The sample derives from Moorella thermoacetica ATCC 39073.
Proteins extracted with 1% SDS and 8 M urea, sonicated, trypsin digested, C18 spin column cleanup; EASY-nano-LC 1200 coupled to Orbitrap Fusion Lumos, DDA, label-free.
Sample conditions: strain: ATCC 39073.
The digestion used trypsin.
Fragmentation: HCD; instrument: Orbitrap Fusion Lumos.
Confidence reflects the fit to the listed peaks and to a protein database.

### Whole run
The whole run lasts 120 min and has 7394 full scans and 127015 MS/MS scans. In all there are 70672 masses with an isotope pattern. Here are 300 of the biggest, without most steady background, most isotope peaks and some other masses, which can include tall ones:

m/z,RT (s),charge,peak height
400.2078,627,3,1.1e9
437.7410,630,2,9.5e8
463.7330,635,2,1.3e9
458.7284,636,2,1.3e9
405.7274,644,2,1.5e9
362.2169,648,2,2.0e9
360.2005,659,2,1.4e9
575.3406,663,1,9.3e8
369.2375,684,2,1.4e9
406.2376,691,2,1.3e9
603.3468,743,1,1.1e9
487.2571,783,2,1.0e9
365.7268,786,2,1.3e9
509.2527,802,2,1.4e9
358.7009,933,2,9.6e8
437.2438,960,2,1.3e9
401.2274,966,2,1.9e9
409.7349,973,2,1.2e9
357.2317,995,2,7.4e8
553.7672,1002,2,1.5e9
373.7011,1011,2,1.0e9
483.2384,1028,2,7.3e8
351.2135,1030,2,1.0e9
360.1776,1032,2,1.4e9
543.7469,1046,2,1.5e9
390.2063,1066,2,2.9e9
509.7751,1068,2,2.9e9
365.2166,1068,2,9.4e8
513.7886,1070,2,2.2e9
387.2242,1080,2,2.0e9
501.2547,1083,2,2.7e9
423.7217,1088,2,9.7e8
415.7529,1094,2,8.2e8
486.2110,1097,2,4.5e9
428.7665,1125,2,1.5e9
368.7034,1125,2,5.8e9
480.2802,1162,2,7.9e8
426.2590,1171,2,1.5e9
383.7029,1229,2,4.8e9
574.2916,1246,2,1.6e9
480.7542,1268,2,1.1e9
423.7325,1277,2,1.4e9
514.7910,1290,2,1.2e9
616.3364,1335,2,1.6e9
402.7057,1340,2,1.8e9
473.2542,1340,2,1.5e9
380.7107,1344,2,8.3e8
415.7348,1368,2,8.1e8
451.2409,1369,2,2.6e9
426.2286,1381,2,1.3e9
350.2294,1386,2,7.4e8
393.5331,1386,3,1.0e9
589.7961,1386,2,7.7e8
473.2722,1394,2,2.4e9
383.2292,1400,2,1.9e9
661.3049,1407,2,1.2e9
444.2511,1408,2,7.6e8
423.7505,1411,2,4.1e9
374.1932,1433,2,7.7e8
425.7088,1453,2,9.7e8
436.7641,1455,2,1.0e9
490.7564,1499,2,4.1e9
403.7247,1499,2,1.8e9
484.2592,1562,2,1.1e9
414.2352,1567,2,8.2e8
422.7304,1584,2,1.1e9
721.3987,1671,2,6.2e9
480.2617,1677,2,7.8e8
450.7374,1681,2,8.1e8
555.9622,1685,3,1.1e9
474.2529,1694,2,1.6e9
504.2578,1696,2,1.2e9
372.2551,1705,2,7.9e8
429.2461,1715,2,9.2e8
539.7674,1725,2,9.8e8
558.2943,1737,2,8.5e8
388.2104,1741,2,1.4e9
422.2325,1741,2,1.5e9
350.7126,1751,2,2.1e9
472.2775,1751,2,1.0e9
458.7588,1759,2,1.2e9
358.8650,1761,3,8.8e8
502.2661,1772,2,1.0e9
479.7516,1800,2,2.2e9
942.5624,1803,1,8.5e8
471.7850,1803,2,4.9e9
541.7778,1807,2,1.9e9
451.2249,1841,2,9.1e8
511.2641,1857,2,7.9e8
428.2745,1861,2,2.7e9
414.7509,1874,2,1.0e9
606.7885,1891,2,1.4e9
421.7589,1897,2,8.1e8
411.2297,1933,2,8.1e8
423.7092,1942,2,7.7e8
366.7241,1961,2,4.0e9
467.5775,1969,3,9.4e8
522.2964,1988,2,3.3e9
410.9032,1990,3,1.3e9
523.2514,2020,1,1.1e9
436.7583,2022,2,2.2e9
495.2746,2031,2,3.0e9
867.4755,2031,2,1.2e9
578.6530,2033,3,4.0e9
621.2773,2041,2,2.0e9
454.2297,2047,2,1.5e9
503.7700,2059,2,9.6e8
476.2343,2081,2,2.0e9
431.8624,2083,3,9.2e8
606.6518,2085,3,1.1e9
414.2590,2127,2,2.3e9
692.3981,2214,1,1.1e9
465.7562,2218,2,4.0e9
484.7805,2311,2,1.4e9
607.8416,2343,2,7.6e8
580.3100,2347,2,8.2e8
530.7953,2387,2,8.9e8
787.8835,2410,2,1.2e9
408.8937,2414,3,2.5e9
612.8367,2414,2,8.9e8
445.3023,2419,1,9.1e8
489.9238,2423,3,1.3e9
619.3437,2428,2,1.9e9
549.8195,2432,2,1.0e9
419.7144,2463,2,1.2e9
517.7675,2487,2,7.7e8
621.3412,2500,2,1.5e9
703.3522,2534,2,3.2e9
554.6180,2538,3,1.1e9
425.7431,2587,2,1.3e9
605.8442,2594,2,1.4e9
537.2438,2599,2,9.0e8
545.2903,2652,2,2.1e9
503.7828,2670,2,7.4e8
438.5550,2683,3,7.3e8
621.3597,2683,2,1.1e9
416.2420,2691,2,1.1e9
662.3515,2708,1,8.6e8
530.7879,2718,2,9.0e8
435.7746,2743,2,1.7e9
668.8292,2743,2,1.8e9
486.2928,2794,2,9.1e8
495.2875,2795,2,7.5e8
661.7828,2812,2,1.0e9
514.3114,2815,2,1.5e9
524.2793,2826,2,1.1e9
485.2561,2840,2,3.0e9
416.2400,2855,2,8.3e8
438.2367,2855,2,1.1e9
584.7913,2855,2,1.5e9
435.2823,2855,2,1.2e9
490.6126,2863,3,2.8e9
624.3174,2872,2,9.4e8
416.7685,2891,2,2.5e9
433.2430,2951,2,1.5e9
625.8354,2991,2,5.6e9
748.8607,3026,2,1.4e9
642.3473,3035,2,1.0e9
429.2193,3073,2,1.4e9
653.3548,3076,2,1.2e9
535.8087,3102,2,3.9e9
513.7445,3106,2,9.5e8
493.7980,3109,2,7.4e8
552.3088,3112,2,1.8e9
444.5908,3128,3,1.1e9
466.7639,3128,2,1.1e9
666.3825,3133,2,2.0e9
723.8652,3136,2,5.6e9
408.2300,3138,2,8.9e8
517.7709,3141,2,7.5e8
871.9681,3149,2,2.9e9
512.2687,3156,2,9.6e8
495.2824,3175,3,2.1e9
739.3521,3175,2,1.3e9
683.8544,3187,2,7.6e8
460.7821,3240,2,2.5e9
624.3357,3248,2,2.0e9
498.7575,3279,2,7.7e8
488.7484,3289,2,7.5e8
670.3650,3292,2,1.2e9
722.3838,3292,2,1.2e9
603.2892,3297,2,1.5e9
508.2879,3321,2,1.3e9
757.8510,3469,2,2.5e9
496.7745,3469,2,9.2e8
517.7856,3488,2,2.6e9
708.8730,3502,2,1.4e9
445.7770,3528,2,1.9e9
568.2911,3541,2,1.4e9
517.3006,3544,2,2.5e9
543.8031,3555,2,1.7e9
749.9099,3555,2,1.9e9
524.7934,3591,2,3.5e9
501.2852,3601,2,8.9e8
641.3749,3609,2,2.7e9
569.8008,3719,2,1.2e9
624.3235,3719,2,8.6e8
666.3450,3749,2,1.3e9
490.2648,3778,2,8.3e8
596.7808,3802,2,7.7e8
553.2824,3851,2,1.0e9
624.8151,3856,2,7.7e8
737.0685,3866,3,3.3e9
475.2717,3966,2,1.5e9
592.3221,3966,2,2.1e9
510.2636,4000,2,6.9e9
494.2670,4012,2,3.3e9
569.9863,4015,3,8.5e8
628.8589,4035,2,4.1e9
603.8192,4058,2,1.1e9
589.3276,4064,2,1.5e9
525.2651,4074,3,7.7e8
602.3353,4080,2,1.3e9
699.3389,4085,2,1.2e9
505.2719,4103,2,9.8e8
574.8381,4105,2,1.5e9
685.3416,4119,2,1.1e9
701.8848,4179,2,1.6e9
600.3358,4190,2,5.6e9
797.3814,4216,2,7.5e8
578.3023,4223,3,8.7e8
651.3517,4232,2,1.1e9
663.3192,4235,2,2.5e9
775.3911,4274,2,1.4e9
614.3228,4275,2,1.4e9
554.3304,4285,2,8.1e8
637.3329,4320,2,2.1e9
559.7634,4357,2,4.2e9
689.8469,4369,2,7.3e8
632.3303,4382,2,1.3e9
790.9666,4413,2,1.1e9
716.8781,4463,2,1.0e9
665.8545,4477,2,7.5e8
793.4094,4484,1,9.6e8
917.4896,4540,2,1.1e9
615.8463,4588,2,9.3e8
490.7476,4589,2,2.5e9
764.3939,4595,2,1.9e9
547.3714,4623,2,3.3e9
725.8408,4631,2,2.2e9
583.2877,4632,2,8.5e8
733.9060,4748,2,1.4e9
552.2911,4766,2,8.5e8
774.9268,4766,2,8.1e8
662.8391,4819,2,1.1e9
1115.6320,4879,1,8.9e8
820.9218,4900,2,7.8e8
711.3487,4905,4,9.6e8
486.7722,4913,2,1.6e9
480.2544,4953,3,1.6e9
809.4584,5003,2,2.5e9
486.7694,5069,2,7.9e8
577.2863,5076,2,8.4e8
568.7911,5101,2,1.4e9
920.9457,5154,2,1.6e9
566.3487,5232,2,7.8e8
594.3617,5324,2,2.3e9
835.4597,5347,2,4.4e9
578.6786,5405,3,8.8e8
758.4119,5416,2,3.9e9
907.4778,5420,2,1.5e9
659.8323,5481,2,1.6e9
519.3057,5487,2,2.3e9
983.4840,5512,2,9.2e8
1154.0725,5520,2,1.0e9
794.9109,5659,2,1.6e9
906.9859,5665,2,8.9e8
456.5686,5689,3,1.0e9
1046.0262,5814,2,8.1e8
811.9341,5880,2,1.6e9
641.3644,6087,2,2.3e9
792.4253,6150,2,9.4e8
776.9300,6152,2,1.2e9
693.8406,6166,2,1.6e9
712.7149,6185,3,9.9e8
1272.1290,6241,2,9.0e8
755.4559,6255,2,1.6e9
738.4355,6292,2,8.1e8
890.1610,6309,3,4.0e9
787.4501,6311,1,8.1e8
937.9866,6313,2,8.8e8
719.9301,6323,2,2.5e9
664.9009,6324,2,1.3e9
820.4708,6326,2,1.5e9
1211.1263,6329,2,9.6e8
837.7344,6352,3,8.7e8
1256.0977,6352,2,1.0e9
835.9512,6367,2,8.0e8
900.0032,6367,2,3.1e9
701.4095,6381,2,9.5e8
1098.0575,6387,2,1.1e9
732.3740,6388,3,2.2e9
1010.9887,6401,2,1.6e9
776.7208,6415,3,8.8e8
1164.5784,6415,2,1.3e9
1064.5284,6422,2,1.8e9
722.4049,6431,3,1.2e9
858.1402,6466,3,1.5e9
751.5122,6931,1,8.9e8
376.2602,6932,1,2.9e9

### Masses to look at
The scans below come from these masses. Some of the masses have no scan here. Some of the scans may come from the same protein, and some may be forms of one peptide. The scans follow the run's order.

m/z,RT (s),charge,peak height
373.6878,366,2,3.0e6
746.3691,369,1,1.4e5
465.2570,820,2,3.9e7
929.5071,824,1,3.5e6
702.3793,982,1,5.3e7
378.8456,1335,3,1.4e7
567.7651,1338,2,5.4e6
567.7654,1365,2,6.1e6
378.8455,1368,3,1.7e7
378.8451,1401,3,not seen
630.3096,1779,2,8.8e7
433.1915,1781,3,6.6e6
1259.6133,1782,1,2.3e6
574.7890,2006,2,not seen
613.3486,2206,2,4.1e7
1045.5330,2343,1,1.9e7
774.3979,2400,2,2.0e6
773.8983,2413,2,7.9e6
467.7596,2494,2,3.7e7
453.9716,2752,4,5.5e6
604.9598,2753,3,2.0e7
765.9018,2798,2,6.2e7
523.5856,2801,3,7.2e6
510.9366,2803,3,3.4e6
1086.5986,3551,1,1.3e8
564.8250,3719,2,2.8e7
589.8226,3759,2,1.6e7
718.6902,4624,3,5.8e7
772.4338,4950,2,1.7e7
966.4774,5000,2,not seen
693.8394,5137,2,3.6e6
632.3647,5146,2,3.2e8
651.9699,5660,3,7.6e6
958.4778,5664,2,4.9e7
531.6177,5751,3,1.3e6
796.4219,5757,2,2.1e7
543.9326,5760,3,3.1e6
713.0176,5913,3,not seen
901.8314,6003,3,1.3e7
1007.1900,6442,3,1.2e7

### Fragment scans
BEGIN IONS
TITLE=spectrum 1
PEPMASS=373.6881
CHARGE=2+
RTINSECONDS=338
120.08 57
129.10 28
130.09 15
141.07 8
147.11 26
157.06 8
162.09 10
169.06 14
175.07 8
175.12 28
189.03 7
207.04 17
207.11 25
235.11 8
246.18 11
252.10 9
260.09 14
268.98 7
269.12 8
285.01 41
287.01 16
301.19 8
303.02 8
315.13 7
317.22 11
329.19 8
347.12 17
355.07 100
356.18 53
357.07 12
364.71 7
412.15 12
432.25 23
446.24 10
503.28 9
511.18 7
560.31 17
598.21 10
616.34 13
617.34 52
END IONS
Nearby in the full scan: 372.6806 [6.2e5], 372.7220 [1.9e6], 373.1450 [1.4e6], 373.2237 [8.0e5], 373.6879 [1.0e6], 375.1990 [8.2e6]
Peak labels:
  147.11 y1
  246.18 y2
  317.22 y3
  432.25 y4
  503.28 y5
  560.31 y6
  315.13 b4
  129.10 y1-H2O
  130.09 y1-NH3
  169.06 b2-H2O
  412.15 b5-H2O
Potential peptides:
- EGGADAVK, probability 99%

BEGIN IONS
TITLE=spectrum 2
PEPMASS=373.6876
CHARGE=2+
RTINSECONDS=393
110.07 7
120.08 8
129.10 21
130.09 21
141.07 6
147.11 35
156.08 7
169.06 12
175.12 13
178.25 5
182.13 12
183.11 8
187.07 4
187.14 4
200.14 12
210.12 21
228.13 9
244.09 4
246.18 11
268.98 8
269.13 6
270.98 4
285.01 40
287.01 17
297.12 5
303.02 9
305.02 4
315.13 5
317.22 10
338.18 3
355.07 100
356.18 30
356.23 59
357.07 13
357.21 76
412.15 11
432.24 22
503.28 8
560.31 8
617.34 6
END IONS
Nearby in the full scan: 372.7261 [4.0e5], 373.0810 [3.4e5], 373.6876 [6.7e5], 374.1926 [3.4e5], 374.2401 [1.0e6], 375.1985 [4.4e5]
Same precursor as scan 1. Recurring here: that scan's b4, y1, y2, y3, y4, y5 and y6.
Peak labels:
  147.11 y1
  246.18 y2
  317.22 y3
  432.24 y4
  503.28 y5
  560.31 y6
  187.07 b2
  244.09 b3
  315.13 b4
  129.10 y1-H2O
  130.09 y1-NH3
  169.06 b2-H2O
  297.12 b4-H2O
  412.15 b5-H2O
Potential peptides:
- EGGADAVK, probability 99%

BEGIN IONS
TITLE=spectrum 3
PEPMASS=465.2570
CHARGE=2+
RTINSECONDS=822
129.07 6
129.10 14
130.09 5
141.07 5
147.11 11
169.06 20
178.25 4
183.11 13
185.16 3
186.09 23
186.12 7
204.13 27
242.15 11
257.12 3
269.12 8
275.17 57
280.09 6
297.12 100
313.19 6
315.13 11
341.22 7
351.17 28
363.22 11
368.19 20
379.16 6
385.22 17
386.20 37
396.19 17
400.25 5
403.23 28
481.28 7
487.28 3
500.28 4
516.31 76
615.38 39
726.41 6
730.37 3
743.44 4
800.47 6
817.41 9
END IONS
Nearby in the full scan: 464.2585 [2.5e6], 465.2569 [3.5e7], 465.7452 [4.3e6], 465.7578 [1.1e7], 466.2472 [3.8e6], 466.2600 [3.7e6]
Peak labels:
  147.11 y1
  204.13 y2
  275.17 y3
  403.23 y4
  516.31 y5
  615.38 y6
  743.44 y7
  800.47 y8
  315.13 b3
  129.10 y1-H2O
  130.09 y1-NH3
  186.12 y2-H2O
  385.22 y4-H2O
  386.20 y4-NH3
  726.41 y7-NH3
  169.06 b2-H2O
  297.12 b3-H2O
  396.19 b4-H2O
  129.07 int AG
  186.09 int GQ
  242.15 int LQ
  257.12 int QAG
  313.19 int LQA
  341.22 int QVL
Potential peptides:
- EGQVLQAGK, probability 99%
Likely interfering peptide: ISNESPVGK (2+, m/z 465.75): y4 400.25, y5 487.28, y7 730.37, y8 817.41

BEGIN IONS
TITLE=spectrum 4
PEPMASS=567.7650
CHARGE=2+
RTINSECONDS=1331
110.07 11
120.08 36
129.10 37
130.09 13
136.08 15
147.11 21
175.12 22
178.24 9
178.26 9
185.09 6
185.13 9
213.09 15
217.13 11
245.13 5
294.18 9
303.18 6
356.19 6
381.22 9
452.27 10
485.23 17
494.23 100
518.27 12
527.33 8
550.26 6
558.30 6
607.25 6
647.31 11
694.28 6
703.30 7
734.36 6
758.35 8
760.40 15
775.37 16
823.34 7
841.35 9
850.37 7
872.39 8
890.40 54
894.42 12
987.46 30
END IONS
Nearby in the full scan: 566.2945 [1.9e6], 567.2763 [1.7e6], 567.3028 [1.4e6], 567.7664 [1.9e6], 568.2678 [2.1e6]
Peak labels:
  147.11 y1
  294.18 y2
  381.22 y3
  518.27 y4
  647.31 y5
  775.37 y6
  890.40 y7
  987.46 y8
  494.23 y8^2
  245.13 b2
  841.35 b7
  129.10 y1-H2O
  130.09 y1-NH3
  758.35 y6-NH3
  872.39 y7-H2O
  485.23 y8-H2O^2
  823.34 b7-H2O
  217.13 a2
  185.09 int PD-CO
  213.09 int PD
  694.28 int PDQEHS
  110.07 imm H
  120.08 imm F
Potential peptides:
- FPDQEHSFK, probability 99%

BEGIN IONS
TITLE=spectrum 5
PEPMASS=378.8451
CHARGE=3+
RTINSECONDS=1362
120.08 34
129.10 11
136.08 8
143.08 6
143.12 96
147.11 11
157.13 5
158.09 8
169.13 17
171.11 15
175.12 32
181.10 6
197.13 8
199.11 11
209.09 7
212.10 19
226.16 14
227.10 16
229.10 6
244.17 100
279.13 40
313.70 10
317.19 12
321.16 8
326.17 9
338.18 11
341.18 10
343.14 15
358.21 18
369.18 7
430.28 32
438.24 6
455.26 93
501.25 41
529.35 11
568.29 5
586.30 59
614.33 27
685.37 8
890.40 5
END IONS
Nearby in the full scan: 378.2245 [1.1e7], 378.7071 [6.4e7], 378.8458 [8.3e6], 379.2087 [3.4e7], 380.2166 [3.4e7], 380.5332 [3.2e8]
Peak labels:
  147.11 y1
  890.40 y7
  129.10 y1-H2O
  501.25 y4-NH3
  120.08 imm F
Potential peptides:
- FPDQEHSFK, probability 90%

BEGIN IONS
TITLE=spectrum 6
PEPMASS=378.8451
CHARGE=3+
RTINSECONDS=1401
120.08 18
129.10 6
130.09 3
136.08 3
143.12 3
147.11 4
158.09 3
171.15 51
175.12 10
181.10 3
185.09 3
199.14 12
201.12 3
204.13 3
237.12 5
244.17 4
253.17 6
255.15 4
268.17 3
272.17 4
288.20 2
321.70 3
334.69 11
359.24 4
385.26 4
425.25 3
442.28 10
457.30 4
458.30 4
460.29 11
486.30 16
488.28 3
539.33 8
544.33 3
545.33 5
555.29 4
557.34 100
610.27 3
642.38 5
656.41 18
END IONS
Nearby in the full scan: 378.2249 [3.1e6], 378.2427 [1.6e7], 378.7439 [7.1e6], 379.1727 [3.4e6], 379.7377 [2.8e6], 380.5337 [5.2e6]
Peak labels:
  147.11 y1
  129.10 y1-H2O
  130.09 y1-NH3
  120.08 imm F
Potential peptides:
- FPDQEHSFK, probability 60%

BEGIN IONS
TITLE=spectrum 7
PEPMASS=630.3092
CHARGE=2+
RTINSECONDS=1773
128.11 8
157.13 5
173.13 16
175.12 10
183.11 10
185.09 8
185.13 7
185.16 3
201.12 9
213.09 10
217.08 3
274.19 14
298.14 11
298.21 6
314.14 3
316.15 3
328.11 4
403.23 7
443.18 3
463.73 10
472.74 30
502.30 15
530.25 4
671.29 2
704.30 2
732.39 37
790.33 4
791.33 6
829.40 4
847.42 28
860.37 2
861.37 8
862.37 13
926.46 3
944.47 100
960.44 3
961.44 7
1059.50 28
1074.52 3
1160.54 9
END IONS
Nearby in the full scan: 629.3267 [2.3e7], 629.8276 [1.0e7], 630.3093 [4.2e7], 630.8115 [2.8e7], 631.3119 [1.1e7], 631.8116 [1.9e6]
Peak labels:
  175.12 y1
  274.19 y2
  403.23 y3
  502.30 y4
  732.39 y6
  847.42 y7
  944.47 y8
  472.74 y8^2
  1059.50 y9
  530.25 y9^2
  1160.54 y10
  201.12 b2
  316.15 b3
  829.40 y7-H2O
  926.46 y8-H2O
  463.73 y8-H2O^2
  183.11 b2-H2O
  298.14 b3-H2O
  173.13 a2
  185.09 int DP-CO
  213.09 int DP
  217.08 int TD
  314.14 int TDP
  328.11 int DPD
  443.18 int PDTE
  671.29 int PDTEVE
Potential peptides:
- VTDPDTEVEVR, probability 99%

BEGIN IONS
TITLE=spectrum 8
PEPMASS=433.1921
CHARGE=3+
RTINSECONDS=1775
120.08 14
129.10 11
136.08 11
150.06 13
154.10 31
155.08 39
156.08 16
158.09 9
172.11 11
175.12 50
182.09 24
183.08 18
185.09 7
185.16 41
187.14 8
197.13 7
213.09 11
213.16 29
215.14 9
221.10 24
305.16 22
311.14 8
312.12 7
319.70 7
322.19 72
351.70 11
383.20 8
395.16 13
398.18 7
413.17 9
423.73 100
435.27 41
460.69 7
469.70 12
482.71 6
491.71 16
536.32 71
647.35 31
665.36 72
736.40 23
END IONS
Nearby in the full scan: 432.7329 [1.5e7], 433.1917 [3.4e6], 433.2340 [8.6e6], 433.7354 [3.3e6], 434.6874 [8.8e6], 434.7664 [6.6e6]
Peak labels:
  175.12 y1
  491.71 y8^2
  158.09 y1-NH3
  482.71 y8-H2O^2
Potential peptides:
- VTDPDTEVEVR plus a calcium ion in place of two protons (+37.947 Da), site not determined, probability 35%

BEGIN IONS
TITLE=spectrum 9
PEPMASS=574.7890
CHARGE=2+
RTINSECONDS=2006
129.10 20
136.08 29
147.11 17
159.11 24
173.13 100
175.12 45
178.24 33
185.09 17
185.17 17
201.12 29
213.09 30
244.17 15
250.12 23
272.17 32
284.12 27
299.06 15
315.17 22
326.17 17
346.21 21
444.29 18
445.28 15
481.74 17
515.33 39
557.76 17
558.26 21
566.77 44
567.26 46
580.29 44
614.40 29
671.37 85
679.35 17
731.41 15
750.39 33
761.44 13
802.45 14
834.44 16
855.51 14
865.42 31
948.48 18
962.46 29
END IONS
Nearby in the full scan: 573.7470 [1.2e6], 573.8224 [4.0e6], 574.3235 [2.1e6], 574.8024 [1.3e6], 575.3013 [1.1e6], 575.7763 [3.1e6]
Peak labels:
  175.12 y1
  580.29 y5
  679.35 y6
  750.39 y7
  865.42 y8
  962.46 y9
  481.74 y9^2
  159.11 a2
  284.12 int PDA
  136.08 imm Y
Potential peptides:
- SVPDAVYNAGR, probability 99%

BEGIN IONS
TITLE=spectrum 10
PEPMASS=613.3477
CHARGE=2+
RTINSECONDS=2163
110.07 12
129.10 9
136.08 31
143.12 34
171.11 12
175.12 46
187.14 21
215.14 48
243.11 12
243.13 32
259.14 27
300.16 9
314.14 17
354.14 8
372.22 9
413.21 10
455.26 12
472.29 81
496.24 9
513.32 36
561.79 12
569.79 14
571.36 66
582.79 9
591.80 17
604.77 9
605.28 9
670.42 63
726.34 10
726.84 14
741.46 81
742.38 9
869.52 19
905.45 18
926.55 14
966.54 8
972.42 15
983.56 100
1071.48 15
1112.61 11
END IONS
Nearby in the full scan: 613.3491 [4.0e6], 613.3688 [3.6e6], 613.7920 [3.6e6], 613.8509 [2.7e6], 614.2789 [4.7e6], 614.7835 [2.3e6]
Peak labels:
  175.12 y1
  472.29 y4
  571.36 y5
  670.42 y6
  741.46 y7
  869.52 y8
  926.55 y9
  983.56 y10
  1112.61 y11
  243.13 b2
  300.16 b3
  455.26 y4-NH3
  966.54 y10-NH3
  215.14 a2
  143.12 int AV-CO
  171.11 int AV
  243.11 int GGQ
Potential peptides:
- LEGGQAVVPTVR, probability 99%

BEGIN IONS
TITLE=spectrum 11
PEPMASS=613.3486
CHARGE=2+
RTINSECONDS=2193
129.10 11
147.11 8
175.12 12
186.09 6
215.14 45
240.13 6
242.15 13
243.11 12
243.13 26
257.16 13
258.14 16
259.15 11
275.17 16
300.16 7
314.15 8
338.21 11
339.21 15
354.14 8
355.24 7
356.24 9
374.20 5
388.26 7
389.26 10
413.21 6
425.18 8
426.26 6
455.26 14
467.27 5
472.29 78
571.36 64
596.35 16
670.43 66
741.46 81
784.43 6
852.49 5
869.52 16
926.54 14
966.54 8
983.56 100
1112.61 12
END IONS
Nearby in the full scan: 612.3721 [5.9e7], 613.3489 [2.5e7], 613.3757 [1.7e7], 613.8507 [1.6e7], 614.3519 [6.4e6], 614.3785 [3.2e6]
The same precursor as scan 10 and at about the same time. Shared peaks include that scan's y4, y5, y6, y7, y8, y9, y10 and y11.
Peak labels:
  175.12 y1
  472.29 y4
  571.36 y5
  670.43 y6
  741.46 y7
  869.52 y8
  926.54 y9
  983.56 y10
  1112.61 y11
  243.13 b2
  300.16 b3
  257.16 y2-NH3
  455.26 y4-NH3
  852.49 y8-NH3
  426.26 y8-H2O^2
  966.54 y10-NH3
  215.14 a2
  186.09 int GQ
  243.11 int GGQ
  314.15 int GGQA
Potential peptides:
- LEGGQAVVPTVR, probability 99%

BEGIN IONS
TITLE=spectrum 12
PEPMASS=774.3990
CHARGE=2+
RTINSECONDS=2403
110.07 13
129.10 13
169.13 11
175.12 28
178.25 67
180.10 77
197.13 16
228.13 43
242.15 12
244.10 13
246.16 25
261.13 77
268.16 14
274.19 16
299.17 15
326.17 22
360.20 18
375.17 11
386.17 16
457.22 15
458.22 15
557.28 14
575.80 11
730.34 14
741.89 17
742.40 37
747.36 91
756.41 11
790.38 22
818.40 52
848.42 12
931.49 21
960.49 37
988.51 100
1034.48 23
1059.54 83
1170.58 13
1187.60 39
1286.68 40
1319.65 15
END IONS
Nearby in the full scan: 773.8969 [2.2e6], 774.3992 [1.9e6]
Peak labels:
  175.12 y1
  246.16 y2
  747.36 y7
  818.40 y8
  931.49 y9
  988.51 y10
  1059.54 y11
  1187.60 y12
  1286.68 y13
  261.13 b2
  360.20 b3
  730.34 y7-NH3
  1170.58 y12-NH3
  197.13 b2-CH4SO
  741.89 p-CH4SO^2
  228.13 int VQ
  242.15 int AGL
  299.17 int VQA
  375.17 int M[+15.9949]VQ
  742.40 p-CH4SO^2 13C
Potential peptides:
- LM[+15.9949]VQAGLAPSTSEAR picked at isotope +1, probability 99%

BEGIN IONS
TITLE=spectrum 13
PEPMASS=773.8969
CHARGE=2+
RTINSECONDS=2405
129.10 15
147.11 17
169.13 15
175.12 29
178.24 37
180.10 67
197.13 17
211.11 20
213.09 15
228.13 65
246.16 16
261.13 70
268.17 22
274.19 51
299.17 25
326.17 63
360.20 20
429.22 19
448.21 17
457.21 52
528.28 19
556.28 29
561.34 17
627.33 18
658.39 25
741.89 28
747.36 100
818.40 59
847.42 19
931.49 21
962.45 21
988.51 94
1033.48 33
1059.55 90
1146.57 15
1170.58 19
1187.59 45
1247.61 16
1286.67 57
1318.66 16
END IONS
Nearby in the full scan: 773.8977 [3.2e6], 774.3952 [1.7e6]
Peak labels:
  175.12 y1
  246.16 y2
  747.36 y7
  818.40 y8
  931.49 y9
  988.51 y10
  1059.55 y11
  1187.59 y12
  1286.67 y13
  261.13 b2
  360.20 b3
  1170.58 y12-NH3
  197.13 b2-CH4SO
  228.13 int VQ
  299.17 int VQA
Potential peptides:
- LM[+15.9949]VQAGLAPSTSEAR, probability 99%

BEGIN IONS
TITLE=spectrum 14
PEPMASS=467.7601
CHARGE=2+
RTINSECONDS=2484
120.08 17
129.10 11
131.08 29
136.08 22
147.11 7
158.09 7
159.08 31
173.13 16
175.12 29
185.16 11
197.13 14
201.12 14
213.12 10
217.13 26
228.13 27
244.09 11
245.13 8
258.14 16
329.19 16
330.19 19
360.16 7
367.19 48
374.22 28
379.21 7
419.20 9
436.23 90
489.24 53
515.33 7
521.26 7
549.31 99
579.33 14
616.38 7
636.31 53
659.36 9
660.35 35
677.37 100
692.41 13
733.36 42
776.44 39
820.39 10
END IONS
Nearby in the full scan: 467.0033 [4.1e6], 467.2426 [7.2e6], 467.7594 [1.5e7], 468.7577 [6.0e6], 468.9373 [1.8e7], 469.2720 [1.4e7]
Peak labels:
  175.12 y1
  379.21 y3
  436.23 y4
  549.31 y5
  677.37 y6
  776.44 y7
  159.08 b2
  258.14 b3
  158.09 y1-NH3
  419.20 y4-NH3
  660.35 y6-NH3
  131.08 a2
  228.13 int VQ
  120.08 imm F
Potential peptides:
- SAVQLGGFR, probability 99%

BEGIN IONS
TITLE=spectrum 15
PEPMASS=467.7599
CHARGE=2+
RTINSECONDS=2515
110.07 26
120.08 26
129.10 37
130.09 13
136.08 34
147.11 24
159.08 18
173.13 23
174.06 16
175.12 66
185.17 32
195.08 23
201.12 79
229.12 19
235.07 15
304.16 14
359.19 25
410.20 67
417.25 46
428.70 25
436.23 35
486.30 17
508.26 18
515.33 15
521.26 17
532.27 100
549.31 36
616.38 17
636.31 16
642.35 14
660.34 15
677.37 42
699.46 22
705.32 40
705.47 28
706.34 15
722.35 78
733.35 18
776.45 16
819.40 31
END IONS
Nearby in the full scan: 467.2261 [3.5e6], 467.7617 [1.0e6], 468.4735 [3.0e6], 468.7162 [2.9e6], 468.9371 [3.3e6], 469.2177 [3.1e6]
The same precursor as scan 14. Recurring here: scan 14's b2, y1, y4, y5, y6 and y7.
Peak labels:
  175.12 y1
  436.23 y4
  549.31 y5
  677.37 y6
  776.45 y7
  159.08 b2
  660.34 y6-NH3
  120.08 imm F
Potential peptides:
- SAVQLGGFR, probability 99%

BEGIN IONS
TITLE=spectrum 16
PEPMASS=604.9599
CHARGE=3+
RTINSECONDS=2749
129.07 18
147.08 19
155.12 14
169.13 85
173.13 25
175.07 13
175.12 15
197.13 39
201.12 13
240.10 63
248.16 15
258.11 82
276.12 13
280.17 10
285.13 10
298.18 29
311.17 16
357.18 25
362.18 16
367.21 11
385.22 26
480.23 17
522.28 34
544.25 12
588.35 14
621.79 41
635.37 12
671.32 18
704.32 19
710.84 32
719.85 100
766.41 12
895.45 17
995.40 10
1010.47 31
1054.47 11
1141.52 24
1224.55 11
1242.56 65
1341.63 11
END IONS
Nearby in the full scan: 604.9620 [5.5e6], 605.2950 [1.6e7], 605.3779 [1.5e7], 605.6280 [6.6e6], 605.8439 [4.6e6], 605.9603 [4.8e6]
Peak labels:
  248.16 y2
  385.22 y3
  522.28 y4
  635.37 y5
  766.41 y6
  895.45 y7
  1010.47 y8
  1141.52 y9
  1242.56 y10
  621.79 y10^2
  1341.63 y11
  671.32 y11^2
  719.85 y12^2
  175.07 b2
  276.12 b3
  367.21 y3-H2O
  1224.55 y10-H2O
  710.84 y12-H2O^2
  258.11 b3-H2O
  357.18 b4-H2O
  147.08 a2
  169.13 int VP-CO
  173.13 int TV-CO
  197.13 int VP
  201.12 int TV
  280.17 int TVP-H2O
  298.18 int TVP
  544.25 int PVTMD
Potential peptides:
- SSTVPVTMDEMIHHTK, probability 99%

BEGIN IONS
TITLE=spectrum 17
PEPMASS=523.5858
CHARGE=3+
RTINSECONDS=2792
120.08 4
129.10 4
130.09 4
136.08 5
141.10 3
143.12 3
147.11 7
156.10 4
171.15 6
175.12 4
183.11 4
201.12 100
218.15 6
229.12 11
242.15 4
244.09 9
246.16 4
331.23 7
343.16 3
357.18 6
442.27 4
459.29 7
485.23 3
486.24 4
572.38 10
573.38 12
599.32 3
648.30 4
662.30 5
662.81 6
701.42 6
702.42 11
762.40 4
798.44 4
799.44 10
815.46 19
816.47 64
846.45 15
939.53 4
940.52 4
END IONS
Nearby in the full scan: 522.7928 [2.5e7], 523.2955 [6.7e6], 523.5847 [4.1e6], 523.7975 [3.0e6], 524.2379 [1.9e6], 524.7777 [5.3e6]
Peak labels: none
Potential peptides: not identified

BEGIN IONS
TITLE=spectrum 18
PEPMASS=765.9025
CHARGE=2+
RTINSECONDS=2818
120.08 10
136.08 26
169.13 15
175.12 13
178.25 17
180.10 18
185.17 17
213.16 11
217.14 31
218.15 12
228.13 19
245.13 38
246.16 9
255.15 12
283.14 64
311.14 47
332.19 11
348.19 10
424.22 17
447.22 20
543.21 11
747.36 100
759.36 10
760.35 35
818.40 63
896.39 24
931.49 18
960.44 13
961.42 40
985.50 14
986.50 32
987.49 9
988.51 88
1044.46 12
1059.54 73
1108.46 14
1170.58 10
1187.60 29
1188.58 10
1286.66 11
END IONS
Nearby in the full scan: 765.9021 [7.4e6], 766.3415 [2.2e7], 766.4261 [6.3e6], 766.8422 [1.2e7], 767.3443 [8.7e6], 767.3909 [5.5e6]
Against scan 13, the neutral mass is about 15.99 Da lighter. Recurring here: that scan's y2, y7, y8, y9, y10, y11, y12 and y13. Moved by the same mass: scan 13's b2 to 245.13.
Peak labels:
  175.12 y1
  246.16 y2
  747.36 y7
  818.40 y8
  931.49 y9
  988.51 y10
  1059.54 y11
  1187.60 y12
  1286.66 y13
  245.13 b2
  1170.58 y12-NH3
  217.14 a2
  228.13 int VQ
Potential peptides:
- LMVQAGLAPSTSEAR, probability 99%

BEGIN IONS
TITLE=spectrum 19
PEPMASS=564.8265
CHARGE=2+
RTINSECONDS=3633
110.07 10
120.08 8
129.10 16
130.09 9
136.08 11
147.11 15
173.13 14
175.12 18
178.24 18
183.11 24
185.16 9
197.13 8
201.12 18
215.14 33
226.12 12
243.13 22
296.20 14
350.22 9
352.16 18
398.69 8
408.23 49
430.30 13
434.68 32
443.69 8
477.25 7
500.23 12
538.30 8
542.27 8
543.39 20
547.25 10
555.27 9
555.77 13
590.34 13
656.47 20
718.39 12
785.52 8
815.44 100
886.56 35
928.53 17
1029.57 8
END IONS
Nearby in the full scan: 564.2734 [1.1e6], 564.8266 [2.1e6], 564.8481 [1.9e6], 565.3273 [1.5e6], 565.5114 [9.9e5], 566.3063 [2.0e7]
Peak labels:
  147.11 y1
  477.25 y4
  590.34 y5
  718.39 y6
  815.44 y7
  408.23 y7^2
  928.53 y8
  1029.57 y9
  201.12 b2
  129.10 y1-H2O
  130.09 y1-NH3
  183.11 b2-H2O
  296.20 b3-H2O
  173.13 a2
  197.13 int TL-H2O
  215.14 int TL
  226.12 int PQ
Potential peptides:
- VTLPQLQAMK, probability 99%

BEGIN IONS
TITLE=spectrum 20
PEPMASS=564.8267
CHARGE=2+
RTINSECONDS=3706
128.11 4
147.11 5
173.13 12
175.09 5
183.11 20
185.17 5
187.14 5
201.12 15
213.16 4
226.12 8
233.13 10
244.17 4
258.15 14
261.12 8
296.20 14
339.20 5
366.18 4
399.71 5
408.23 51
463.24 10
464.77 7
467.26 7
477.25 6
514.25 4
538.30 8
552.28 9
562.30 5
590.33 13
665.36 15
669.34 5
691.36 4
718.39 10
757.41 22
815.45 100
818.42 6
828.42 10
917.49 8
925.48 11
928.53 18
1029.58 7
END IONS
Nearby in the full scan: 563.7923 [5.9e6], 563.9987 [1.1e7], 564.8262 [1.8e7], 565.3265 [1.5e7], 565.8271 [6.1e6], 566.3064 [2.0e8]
The same precursor as scan 19. Shared peaks include scan 19's y1, y4, y5, y6, y7, y7^2, y8 and y9.
Peak labels:
  147.11 y1
  477.25 y4
  590.33 y5
  718.39 y6
  815.45 y7
  408.23 y7^2
  928.53 y8
  464.77 y8^2
  1029.58 y9
  201.12 b2
  261.12 y2-NH3
  399.71 y7-NH3^2
  183.11 b2-H2O
  296.20 b3-H2O
  173.13 a2
  226.12 int PQ
  339.20 int LPQ
  467.26 int PQLQ
  538.30 int PQLQA
  669.34 int PQLQAM
Potential peptides:
- VTLPQLQAMK, probability 99%
Likely interfering peptide: MAPYIFTER (2+, m/z 564.28): y4 552.28, y5 665.36, y6 828.42, y7 925.48

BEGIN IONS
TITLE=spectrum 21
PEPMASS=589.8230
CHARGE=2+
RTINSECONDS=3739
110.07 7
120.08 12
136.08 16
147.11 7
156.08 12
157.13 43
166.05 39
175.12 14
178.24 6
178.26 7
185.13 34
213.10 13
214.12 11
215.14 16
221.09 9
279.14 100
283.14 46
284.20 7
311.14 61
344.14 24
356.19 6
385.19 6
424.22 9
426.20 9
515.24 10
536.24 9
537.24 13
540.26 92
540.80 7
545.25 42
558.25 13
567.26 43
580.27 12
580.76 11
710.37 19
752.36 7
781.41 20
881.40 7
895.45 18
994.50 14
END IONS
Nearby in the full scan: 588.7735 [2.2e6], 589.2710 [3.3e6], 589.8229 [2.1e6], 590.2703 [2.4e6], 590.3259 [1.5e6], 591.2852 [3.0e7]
Peak labels:
  156.08 y1
  213.10 y2
  344.14 y3
  540.26 y5
  710.37 y7
  781.41 y8
  895.45 y9
  185.13 b2
  284.20 b3
  157.13 a2
  356.19 int NAGI
  385.19 int PVMG
  110.07 imm H
Potential peptides:
- AIVNAGIPVMGH, probability 99%

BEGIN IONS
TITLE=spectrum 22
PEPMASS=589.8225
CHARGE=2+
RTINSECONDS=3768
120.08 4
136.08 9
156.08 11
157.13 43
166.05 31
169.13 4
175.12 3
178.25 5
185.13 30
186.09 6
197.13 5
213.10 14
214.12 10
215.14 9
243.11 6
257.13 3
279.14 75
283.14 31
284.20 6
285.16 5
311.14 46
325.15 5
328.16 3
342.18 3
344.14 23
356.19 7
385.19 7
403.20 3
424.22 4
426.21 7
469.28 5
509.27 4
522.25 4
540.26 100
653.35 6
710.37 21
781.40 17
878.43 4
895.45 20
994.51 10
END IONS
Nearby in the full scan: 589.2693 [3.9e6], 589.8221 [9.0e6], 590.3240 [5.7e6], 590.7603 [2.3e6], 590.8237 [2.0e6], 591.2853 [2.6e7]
The same precursor as scan 21 and at about the same time. Recurring here: scan 21's b3, y1, y2, y3, y5, y7, y8 and y9.
Peak labels:
  156.08 y1
  213.10 y2
  344.14 y3
  540.26 y5
  653.35 y6
  710.37 y7
  781.40 y8
  895.45 y9
  994.51 y10
  185.13 b2
  284.20 b3
  469.28 b5
  878.43 y9-NH3
  509.27 b6-NH3
  157.13 a2
  169.13 int PV-CO
  186.09 int NA
  197.13 int PV
  214.12 int VN
  243.11 int NAG
  285.16 int VNA
  342.18 int VNAG
  356.19 int NAGI
  385.19 int PVMG
Potential peptides:
- AIVNAGIPVMGH, probability 99%

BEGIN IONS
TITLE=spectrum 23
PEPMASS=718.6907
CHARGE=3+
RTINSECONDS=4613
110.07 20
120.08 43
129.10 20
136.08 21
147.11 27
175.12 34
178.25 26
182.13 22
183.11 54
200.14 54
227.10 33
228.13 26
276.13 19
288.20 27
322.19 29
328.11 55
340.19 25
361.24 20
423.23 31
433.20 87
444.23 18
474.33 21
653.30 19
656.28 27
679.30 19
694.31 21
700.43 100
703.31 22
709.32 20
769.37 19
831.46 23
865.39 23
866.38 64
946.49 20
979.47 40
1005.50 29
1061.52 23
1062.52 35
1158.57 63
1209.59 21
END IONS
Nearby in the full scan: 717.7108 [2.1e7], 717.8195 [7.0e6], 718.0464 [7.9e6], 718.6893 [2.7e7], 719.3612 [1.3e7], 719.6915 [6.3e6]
Peak labels:
  147.11 y1
  361.24 y3
  474.33 y4
  700.43 y6
  831.46 y7
  946.49 y8
  1061.52 y9
  1158.57 y10
  228.13 b2
  129.10 y1-H2O
  865.39 b7-H2O
  866.38 b7-NH3
  433.20 b7-H2O^2
  979.47 b8-NH3
  653.30 b11-H2O^2
  200.14 a2
  227.10 int PE
  276.13 int FQ
  328.11 int PDD
  340.19 int PEL
  110.07 imm H
  120.08 imm F
Potential peptides:
- QVFQQHDLPDDMPELTIK, probability 99%

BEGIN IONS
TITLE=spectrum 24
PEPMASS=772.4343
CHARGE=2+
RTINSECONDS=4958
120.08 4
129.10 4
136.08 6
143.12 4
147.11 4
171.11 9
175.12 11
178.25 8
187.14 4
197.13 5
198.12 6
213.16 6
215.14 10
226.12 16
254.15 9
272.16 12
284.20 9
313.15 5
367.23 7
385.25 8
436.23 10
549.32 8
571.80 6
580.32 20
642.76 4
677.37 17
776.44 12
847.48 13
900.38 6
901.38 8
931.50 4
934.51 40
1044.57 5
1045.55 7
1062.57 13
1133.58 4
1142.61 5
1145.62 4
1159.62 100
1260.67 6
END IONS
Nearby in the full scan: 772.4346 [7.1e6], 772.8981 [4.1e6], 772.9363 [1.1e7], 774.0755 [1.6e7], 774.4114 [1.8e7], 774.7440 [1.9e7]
Against scan 14, the neutral mass is about 609.35 Da heavier. Shared peaks include scan 14's y1, y4, y5, y6 and y7.
Peak labels:
  175.12 y1
  436.23 y4
  549.32 y5
  677.37 y6
  776.44 y7
  847.48 y8
  934.51 y9
  1062.57 y10
  1159.62 y11
  580.32 y11^2
  1260.67 y12
  171.11 b2
  284.20 b3
  385.25 b4
  1044.57 y10-H2O
  1045.55 y10-NH3
  571.80 y11-NH3^2
  367.23 b4-H2O
  143.12 a2
  187.14 int LT-CO
  197.13 int LT-H2O
  198.12 int PQ-CO
  215.14 int LT
  226.12 int PQ
  254.15 int GLT-H2O
  272.16 int GLT
  313.15 int PQS
  120.08 imm F
Potential peptides:
- LGLTPQSAVQLGGFR, probability 99%

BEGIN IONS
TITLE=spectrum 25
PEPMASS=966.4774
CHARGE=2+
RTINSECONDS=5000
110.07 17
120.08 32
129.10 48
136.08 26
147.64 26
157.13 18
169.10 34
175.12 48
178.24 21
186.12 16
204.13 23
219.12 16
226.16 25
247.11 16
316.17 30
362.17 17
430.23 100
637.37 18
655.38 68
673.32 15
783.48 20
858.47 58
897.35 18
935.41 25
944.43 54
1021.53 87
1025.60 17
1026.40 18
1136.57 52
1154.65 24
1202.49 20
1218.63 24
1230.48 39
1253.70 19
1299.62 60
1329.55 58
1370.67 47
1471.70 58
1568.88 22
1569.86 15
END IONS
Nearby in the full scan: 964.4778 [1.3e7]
Peak labels:
  175.12 y1
  858.47 y8
  1021.53 y9
  1136.57 y10
  1299.62 y11
  1370.67 y12
  1471.70 y13
  362.17 b3
  136.08 imm Y
Potential peptides:
- ITM[+15.9949]VTAYDYPSSLLADR, probability 99%

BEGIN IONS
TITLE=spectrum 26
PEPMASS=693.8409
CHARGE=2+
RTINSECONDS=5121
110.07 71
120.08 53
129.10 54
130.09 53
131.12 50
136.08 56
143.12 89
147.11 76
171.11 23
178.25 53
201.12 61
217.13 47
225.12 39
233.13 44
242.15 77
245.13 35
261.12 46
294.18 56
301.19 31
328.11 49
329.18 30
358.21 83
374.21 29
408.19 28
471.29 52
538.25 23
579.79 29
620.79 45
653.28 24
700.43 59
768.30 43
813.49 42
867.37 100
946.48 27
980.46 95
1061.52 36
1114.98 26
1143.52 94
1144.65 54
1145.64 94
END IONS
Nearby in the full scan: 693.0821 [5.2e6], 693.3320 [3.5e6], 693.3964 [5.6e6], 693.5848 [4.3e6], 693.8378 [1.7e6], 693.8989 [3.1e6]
Compared with scan 23, this peptide measures about 767.38 Da lighter. Shared peaks include that scan's y1, y6 and y9.
Peak labels:
  147.11 y1
  700.43 y6
  1061.52 y9
  579.79 y10^2
  129.10 y1-H2O
  130.09 y1-NH3
  201.12 a2
Potential peptides:
- DLPDDMPELTIK, probability 90%

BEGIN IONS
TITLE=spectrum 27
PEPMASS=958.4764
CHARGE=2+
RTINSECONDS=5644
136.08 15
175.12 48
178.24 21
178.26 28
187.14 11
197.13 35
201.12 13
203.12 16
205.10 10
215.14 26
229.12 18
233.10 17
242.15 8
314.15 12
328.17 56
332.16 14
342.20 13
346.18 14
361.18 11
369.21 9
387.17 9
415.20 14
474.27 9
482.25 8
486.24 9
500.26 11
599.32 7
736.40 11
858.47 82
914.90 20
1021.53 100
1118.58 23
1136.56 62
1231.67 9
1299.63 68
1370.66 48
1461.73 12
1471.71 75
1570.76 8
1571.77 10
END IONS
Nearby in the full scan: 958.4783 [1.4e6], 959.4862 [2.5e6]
Compared with scan 25, the neutral mass is about 16.00 Da lighter. Recurring here: that scan's y1, y8, y9, y10, y11, y12 and y13. Moved by the same mass: scan 25's b3 to 346.18.
Peak labels:
  175.12 y1
  361.18 y3
  474.27 y4
  858.47 y8
  1021.53 y9
  1136.56 y10
  1299.63 y11
  1370.66 y12
  1471.71 y13
  1570.76 y14
  215.14 b2
  346.18 b3
  197.13 b2-H2O
  328.17 b3-H2O
  599.32 b6-H2O
  187.14 a2
  201.12 int VT
  205.10 int TM-CO
  233.10 int TM
  314.15 int TMV-H2O
  332.16 int TMV
  136.08 imm Y
  1571.77 y14 13C
Potential peptides:
- ITMVTAYDYPSSLLADR, probability 99%

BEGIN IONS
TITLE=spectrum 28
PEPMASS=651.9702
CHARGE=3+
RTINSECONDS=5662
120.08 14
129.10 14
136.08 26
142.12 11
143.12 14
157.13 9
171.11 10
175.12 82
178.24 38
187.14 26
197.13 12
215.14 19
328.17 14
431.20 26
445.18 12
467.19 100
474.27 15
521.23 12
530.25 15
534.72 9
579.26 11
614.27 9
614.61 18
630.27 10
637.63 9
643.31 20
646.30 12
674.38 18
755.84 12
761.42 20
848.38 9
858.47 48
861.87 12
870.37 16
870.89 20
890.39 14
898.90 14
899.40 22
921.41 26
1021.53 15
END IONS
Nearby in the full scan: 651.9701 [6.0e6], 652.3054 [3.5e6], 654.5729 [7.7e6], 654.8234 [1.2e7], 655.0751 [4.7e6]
Peak labels:
  175.12 y1
  474.27 y4
  674.38 y6
  761.42 y7
  858.47 y8
  1021.53 y9
  870.37 y15^2
  215.14 b2
  861.87 y15-NH3^2
  197.13 b2-H2O
  328.17 b3-H2O
  187.14 a2
  136.08 imm Y
Potential peptides:
- ITMVTAYDYPSSLLADR with a calcium ion in place of two protons (+37.947 Da); the site is not settled, probability 40%

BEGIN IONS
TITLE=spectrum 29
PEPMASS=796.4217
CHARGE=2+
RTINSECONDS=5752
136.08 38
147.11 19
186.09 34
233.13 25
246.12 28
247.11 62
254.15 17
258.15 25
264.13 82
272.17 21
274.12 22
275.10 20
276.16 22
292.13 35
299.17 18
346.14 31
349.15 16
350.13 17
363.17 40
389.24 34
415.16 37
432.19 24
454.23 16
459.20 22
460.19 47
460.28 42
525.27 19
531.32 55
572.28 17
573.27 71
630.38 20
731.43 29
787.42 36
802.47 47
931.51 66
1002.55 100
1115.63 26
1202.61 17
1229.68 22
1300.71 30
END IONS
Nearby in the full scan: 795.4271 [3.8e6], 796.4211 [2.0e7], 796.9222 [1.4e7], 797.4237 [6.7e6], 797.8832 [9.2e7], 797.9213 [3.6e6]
Peak labels:
  147.11 y1
  276.16 y2
  389.24 y3
  460.28 y4
  531.32 y5
  630.38 y6
  731.43 y7
  802.47 y8
  931.51 y9
  1002.55 y10
  1115.63 y11
  1229.68 y12
  1300.71 y13
  292.13 b2
  363.17 b3
  258.15 y2-H2O
  274.12 b2-H2O
  275.10 b2-NH3
  346.14 b3-NH3
  459.20 b4-H2O
  460.19 b4-NH3
  572.28 b5-H2O
  573.27 b5-NH3
  264.13 a2
  787.42 p-H2O^2
  186.09 int AN
  299.17 int ANL
  349.15 int YAN
  136.08 imm Y
Potential peptides:
- QYANLAEATVAALEK, probability 99%

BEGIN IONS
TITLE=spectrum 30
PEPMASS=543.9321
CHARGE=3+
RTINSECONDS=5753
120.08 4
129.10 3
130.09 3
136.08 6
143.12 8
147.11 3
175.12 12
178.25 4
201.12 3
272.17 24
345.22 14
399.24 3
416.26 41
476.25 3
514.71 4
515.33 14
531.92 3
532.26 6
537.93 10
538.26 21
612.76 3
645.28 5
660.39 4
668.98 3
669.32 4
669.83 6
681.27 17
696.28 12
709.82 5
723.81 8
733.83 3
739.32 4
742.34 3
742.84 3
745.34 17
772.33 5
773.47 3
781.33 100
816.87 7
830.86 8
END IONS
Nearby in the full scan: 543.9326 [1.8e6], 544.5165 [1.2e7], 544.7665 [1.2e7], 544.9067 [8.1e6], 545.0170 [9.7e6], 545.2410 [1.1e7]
Peak labels: none
Potential peptides: none found

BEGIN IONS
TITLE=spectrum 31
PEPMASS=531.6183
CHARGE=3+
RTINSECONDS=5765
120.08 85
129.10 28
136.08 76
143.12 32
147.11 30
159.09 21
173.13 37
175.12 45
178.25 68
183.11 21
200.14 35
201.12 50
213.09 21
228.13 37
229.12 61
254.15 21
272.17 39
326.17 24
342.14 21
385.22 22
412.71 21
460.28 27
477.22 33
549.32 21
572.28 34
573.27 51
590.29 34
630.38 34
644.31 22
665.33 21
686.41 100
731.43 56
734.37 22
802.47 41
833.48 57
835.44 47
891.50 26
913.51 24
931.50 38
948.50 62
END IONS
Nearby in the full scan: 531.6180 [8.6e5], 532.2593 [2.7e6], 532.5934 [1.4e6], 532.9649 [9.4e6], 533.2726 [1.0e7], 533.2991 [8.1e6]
Peak labels:
  147.11 y1
  460.28 y4
  630.38 y6
  731.43 y7
  802.47 y8
  931.50 y9
  477.22 b4
  590.29 b5
  129.10 y1-H2O
  913.51 y9-H2O
  549.32 y11-H2O^2
  572.28 b5-H2O
  573.27 b5-NH3
  644.31 b6-NH3
  136.08 imm Y
Potential peptides:
- QYANLAEATVAALEK picked at isotope +1, probability 99%

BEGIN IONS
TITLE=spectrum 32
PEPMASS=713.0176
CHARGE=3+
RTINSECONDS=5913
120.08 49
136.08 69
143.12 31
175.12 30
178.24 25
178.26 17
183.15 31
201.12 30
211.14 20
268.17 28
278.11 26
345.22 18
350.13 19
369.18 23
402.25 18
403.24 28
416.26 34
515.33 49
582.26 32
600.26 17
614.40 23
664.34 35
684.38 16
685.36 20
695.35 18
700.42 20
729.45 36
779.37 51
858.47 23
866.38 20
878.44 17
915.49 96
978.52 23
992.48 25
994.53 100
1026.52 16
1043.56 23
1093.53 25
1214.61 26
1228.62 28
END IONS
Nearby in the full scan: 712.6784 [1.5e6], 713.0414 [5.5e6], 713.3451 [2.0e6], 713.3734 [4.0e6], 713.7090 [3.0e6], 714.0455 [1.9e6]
Peak labels:
  700.42 y6
  866.38 b7
  120.08 imm F
Potential peptides:
- [-17.0265]-QVFQQHDLPDDMPELTIK, probability 60%
Likely interfering peptide: GIYGEYLINAQGEDVVAGIR (3+, m/z 713.04): y1 175.12, y3 345.22, y4 416.26, y5 515.33, y6 614.40, y8 858.47, y9 915.49, y12 1228.62

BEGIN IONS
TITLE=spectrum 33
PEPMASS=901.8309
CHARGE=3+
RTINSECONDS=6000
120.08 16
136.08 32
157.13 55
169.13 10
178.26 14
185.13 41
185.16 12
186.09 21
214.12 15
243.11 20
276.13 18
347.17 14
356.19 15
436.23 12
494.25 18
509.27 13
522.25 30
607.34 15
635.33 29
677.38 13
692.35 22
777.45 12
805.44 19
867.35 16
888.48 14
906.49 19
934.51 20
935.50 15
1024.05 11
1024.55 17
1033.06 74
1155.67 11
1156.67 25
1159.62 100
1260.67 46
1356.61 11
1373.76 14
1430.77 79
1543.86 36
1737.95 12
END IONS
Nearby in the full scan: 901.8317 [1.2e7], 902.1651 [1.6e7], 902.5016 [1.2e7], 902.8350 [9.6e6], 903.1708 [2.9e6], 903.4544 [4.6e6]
Compared with scan 24, the neutral mass is about 1159.62 Da heavier. Shared peaks include that scan's y4, y6, y9, y11 and y12.
Peak labels:
  436.23 y4
  677.38 y6
  934.51 y9
  1159.62 y11
  1260.67 y12
  1373.76 y13
  1430.77 y14
  1543.86 y15
  1737.95 y17
  1033.06 y20^2
  185.13 b2
  1024.05 y20-H2O^2
  509.27 b6-NH3
  157.13 a2
  186.09 int NA
  214.12 int VN
  243.11 int NAG
  356.19 int NAGI
  522.25 int PVMGH
  635.33 int PVMGHL
  120.08 imm F
  1024.55 y20-H2O^2 13C
Potential peptides:
- AIVNAGIPVMGHLGLTPQSAVQLGGFR, probability 90%

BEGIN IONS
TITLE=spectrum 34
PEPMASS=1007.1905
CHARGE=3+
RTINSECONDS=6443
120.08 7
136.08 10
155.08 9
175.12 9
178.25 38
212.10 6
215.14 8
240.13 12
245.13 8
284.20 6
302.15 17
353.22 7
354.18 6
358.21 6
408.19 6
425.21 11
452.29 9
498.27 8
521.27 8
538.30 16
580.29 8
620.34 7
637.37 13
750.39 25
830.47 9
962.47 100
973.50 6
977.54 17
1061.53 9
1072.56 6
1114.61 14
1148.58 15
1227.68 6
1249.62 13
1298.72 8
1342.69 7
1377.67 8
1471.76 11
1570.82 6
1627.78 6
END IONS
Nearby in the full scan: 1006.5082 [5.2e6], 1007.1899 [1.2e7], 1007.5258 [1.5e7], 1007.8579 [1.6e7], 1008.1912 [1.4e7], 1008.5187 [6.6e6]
Relative to scan 9, the neutral mass is about 1870.99 Da heavier. Shared peaks include that scan's y1, y5, y7 and y9.
Peak labels:
  175.12 y1
  580.29 y5
  750.39 y7
  962.47 y9
  1061.53 y10
  1148.58 y11
  1249.62 y12
  1377.67 y13
  1627.78 y15
  354.18 b4
  425.21 b5
  538.30 b6
  637.37 b7
  408.19 b5-NH3
  521.27 b6-NH3
  620.34 b7-NH3
  212.10 int NP
  240.13 int PAA
  245.13 int PF
  284.20 int ALV
  353.22 int PAAL
  358.21 int LPF
  120.08 imm F
  136.08 imm Y
Potential peptides:
- ANPAALVVADLPFLSYQTSVPDAVYNAGR, probability 90%

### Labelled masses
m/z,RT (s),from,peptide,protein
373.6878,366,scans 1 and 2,EGGADAVK,panB
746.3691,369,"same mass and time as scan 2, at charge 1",EGGADAVK,panB
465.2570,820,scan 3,EGQVLQAGK,tyrS
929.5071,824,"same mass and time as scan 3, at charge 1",EGQVLQAGK,tyrS
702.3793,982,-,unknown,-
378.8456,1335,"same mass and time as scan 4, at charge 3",FPDQEHSFK,panB
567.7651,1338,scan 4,FPDQEHSFK,panB
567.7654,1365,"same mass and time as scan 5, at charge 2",FPDQEHSFK,panB
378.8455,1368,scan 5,FPDQEHSFK,panB
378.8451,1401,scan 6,FPDQEHSFK (uncertain),"panB, if the peptide is right"
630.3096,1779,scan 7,VTDPDTEVEVR,tyrS
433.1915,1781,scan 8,"VTDPDTEVEVR, carrying a calcium ion in place of two protons (+37.947 Da) at an undetermined site (only a guess)","tyrS, if the peptide is right"
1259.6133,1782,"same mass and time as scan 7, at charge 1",VTDPDTEVEVR,tyrS
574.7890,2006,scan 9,SVPDAVYNAGR,panB
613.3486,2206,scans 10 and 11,LEGGQAVVPTVR,panB
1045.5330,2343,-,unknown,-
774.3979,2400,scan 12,LM[+15.9949]VQAGLAPSTSEAR picked at isotope +1,tyrS
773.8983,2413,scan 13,LM[+15.9949]VQAGLAPSTSEAR,tyrS
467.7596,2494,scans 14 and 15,SAVQLGGFR,panB
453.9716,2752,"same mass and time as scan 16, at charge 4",SSTVPVTMDEMIHHTK,panB
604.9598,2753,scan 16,SSTVPVTMDEMIHHTK,panB
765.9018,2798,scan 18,LMVQAGLAPSTSEAR,tyrS
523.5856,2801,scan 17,unknown,-
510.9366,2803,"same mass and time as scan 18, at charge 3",LMVQAGLAPSTSEAR,tyrS
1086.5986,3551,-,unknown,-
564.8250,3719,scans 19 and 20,VTLPQLQAMK,panB
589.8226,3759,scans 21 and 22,AIVNAGIPVMGH,panB
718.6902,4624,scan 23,QVFQQHDLPDDMPELTIK,tyrS
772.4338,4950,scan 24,LGLTPQSAVQLGGFR,panB
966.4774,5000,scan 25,ITM[+15.9949]VTAYDYPSSLLADR,panB
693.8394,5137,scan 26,DLPDDMPELTIK,tyrS
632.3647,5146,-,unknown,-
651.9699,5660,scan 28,"ITMVTAYDYPSSLLADR and a calcium ion in place of two protons (+37.947 Da), position not fixed by the fragments (only a guess)","panB, if the peptide is right"
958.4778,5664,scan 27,ITMVTAYDYPSSLLADR,panB
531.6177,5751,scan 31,QYANLAEATVAALEK picked at isotope +1,panB
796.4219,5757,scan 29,QYANLAEATVAALEK,panB
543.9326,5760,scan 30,unknown,-
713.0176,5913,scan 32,[-17.0265]-QVFQQHDLPDDMPELTIK (uncertain),"tyrS, if the peptide is right"
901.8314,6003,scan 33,AIVNAGIPVMGHLGLTPQSAVQLGGFR,panB
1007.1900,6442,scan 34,ANPAALVVADLPFLSYQTSVPDAVYNAGR,panB

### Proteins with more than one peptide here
- Scans 1, 2, 4, 5, 9, 10, 11, 14, 15, 16, 19, 20, 21, 22, 24, 25, 27, 29, 31, 33 and 34: 13 peptides of 3-methyl-2-oxobutanoate hydroxymethyltransferase (panB, Q2RM79). These scans cover residues 7-16, 22-38, 58-73, 78-106, 110-156, 237-251 and 261-269 of its 269 residues. Scans 6 and 28 may belong here too.
- Scans 3, 7, 12, 13, 18, 23 and 26: 5 peptides of Tyrosine--tRNA ligase (tyrS, Q2RHS8). These scans cover residues 330-347, 356-370 and 385-404 of its 413 residues. Scans 8 and 32 may belong here too.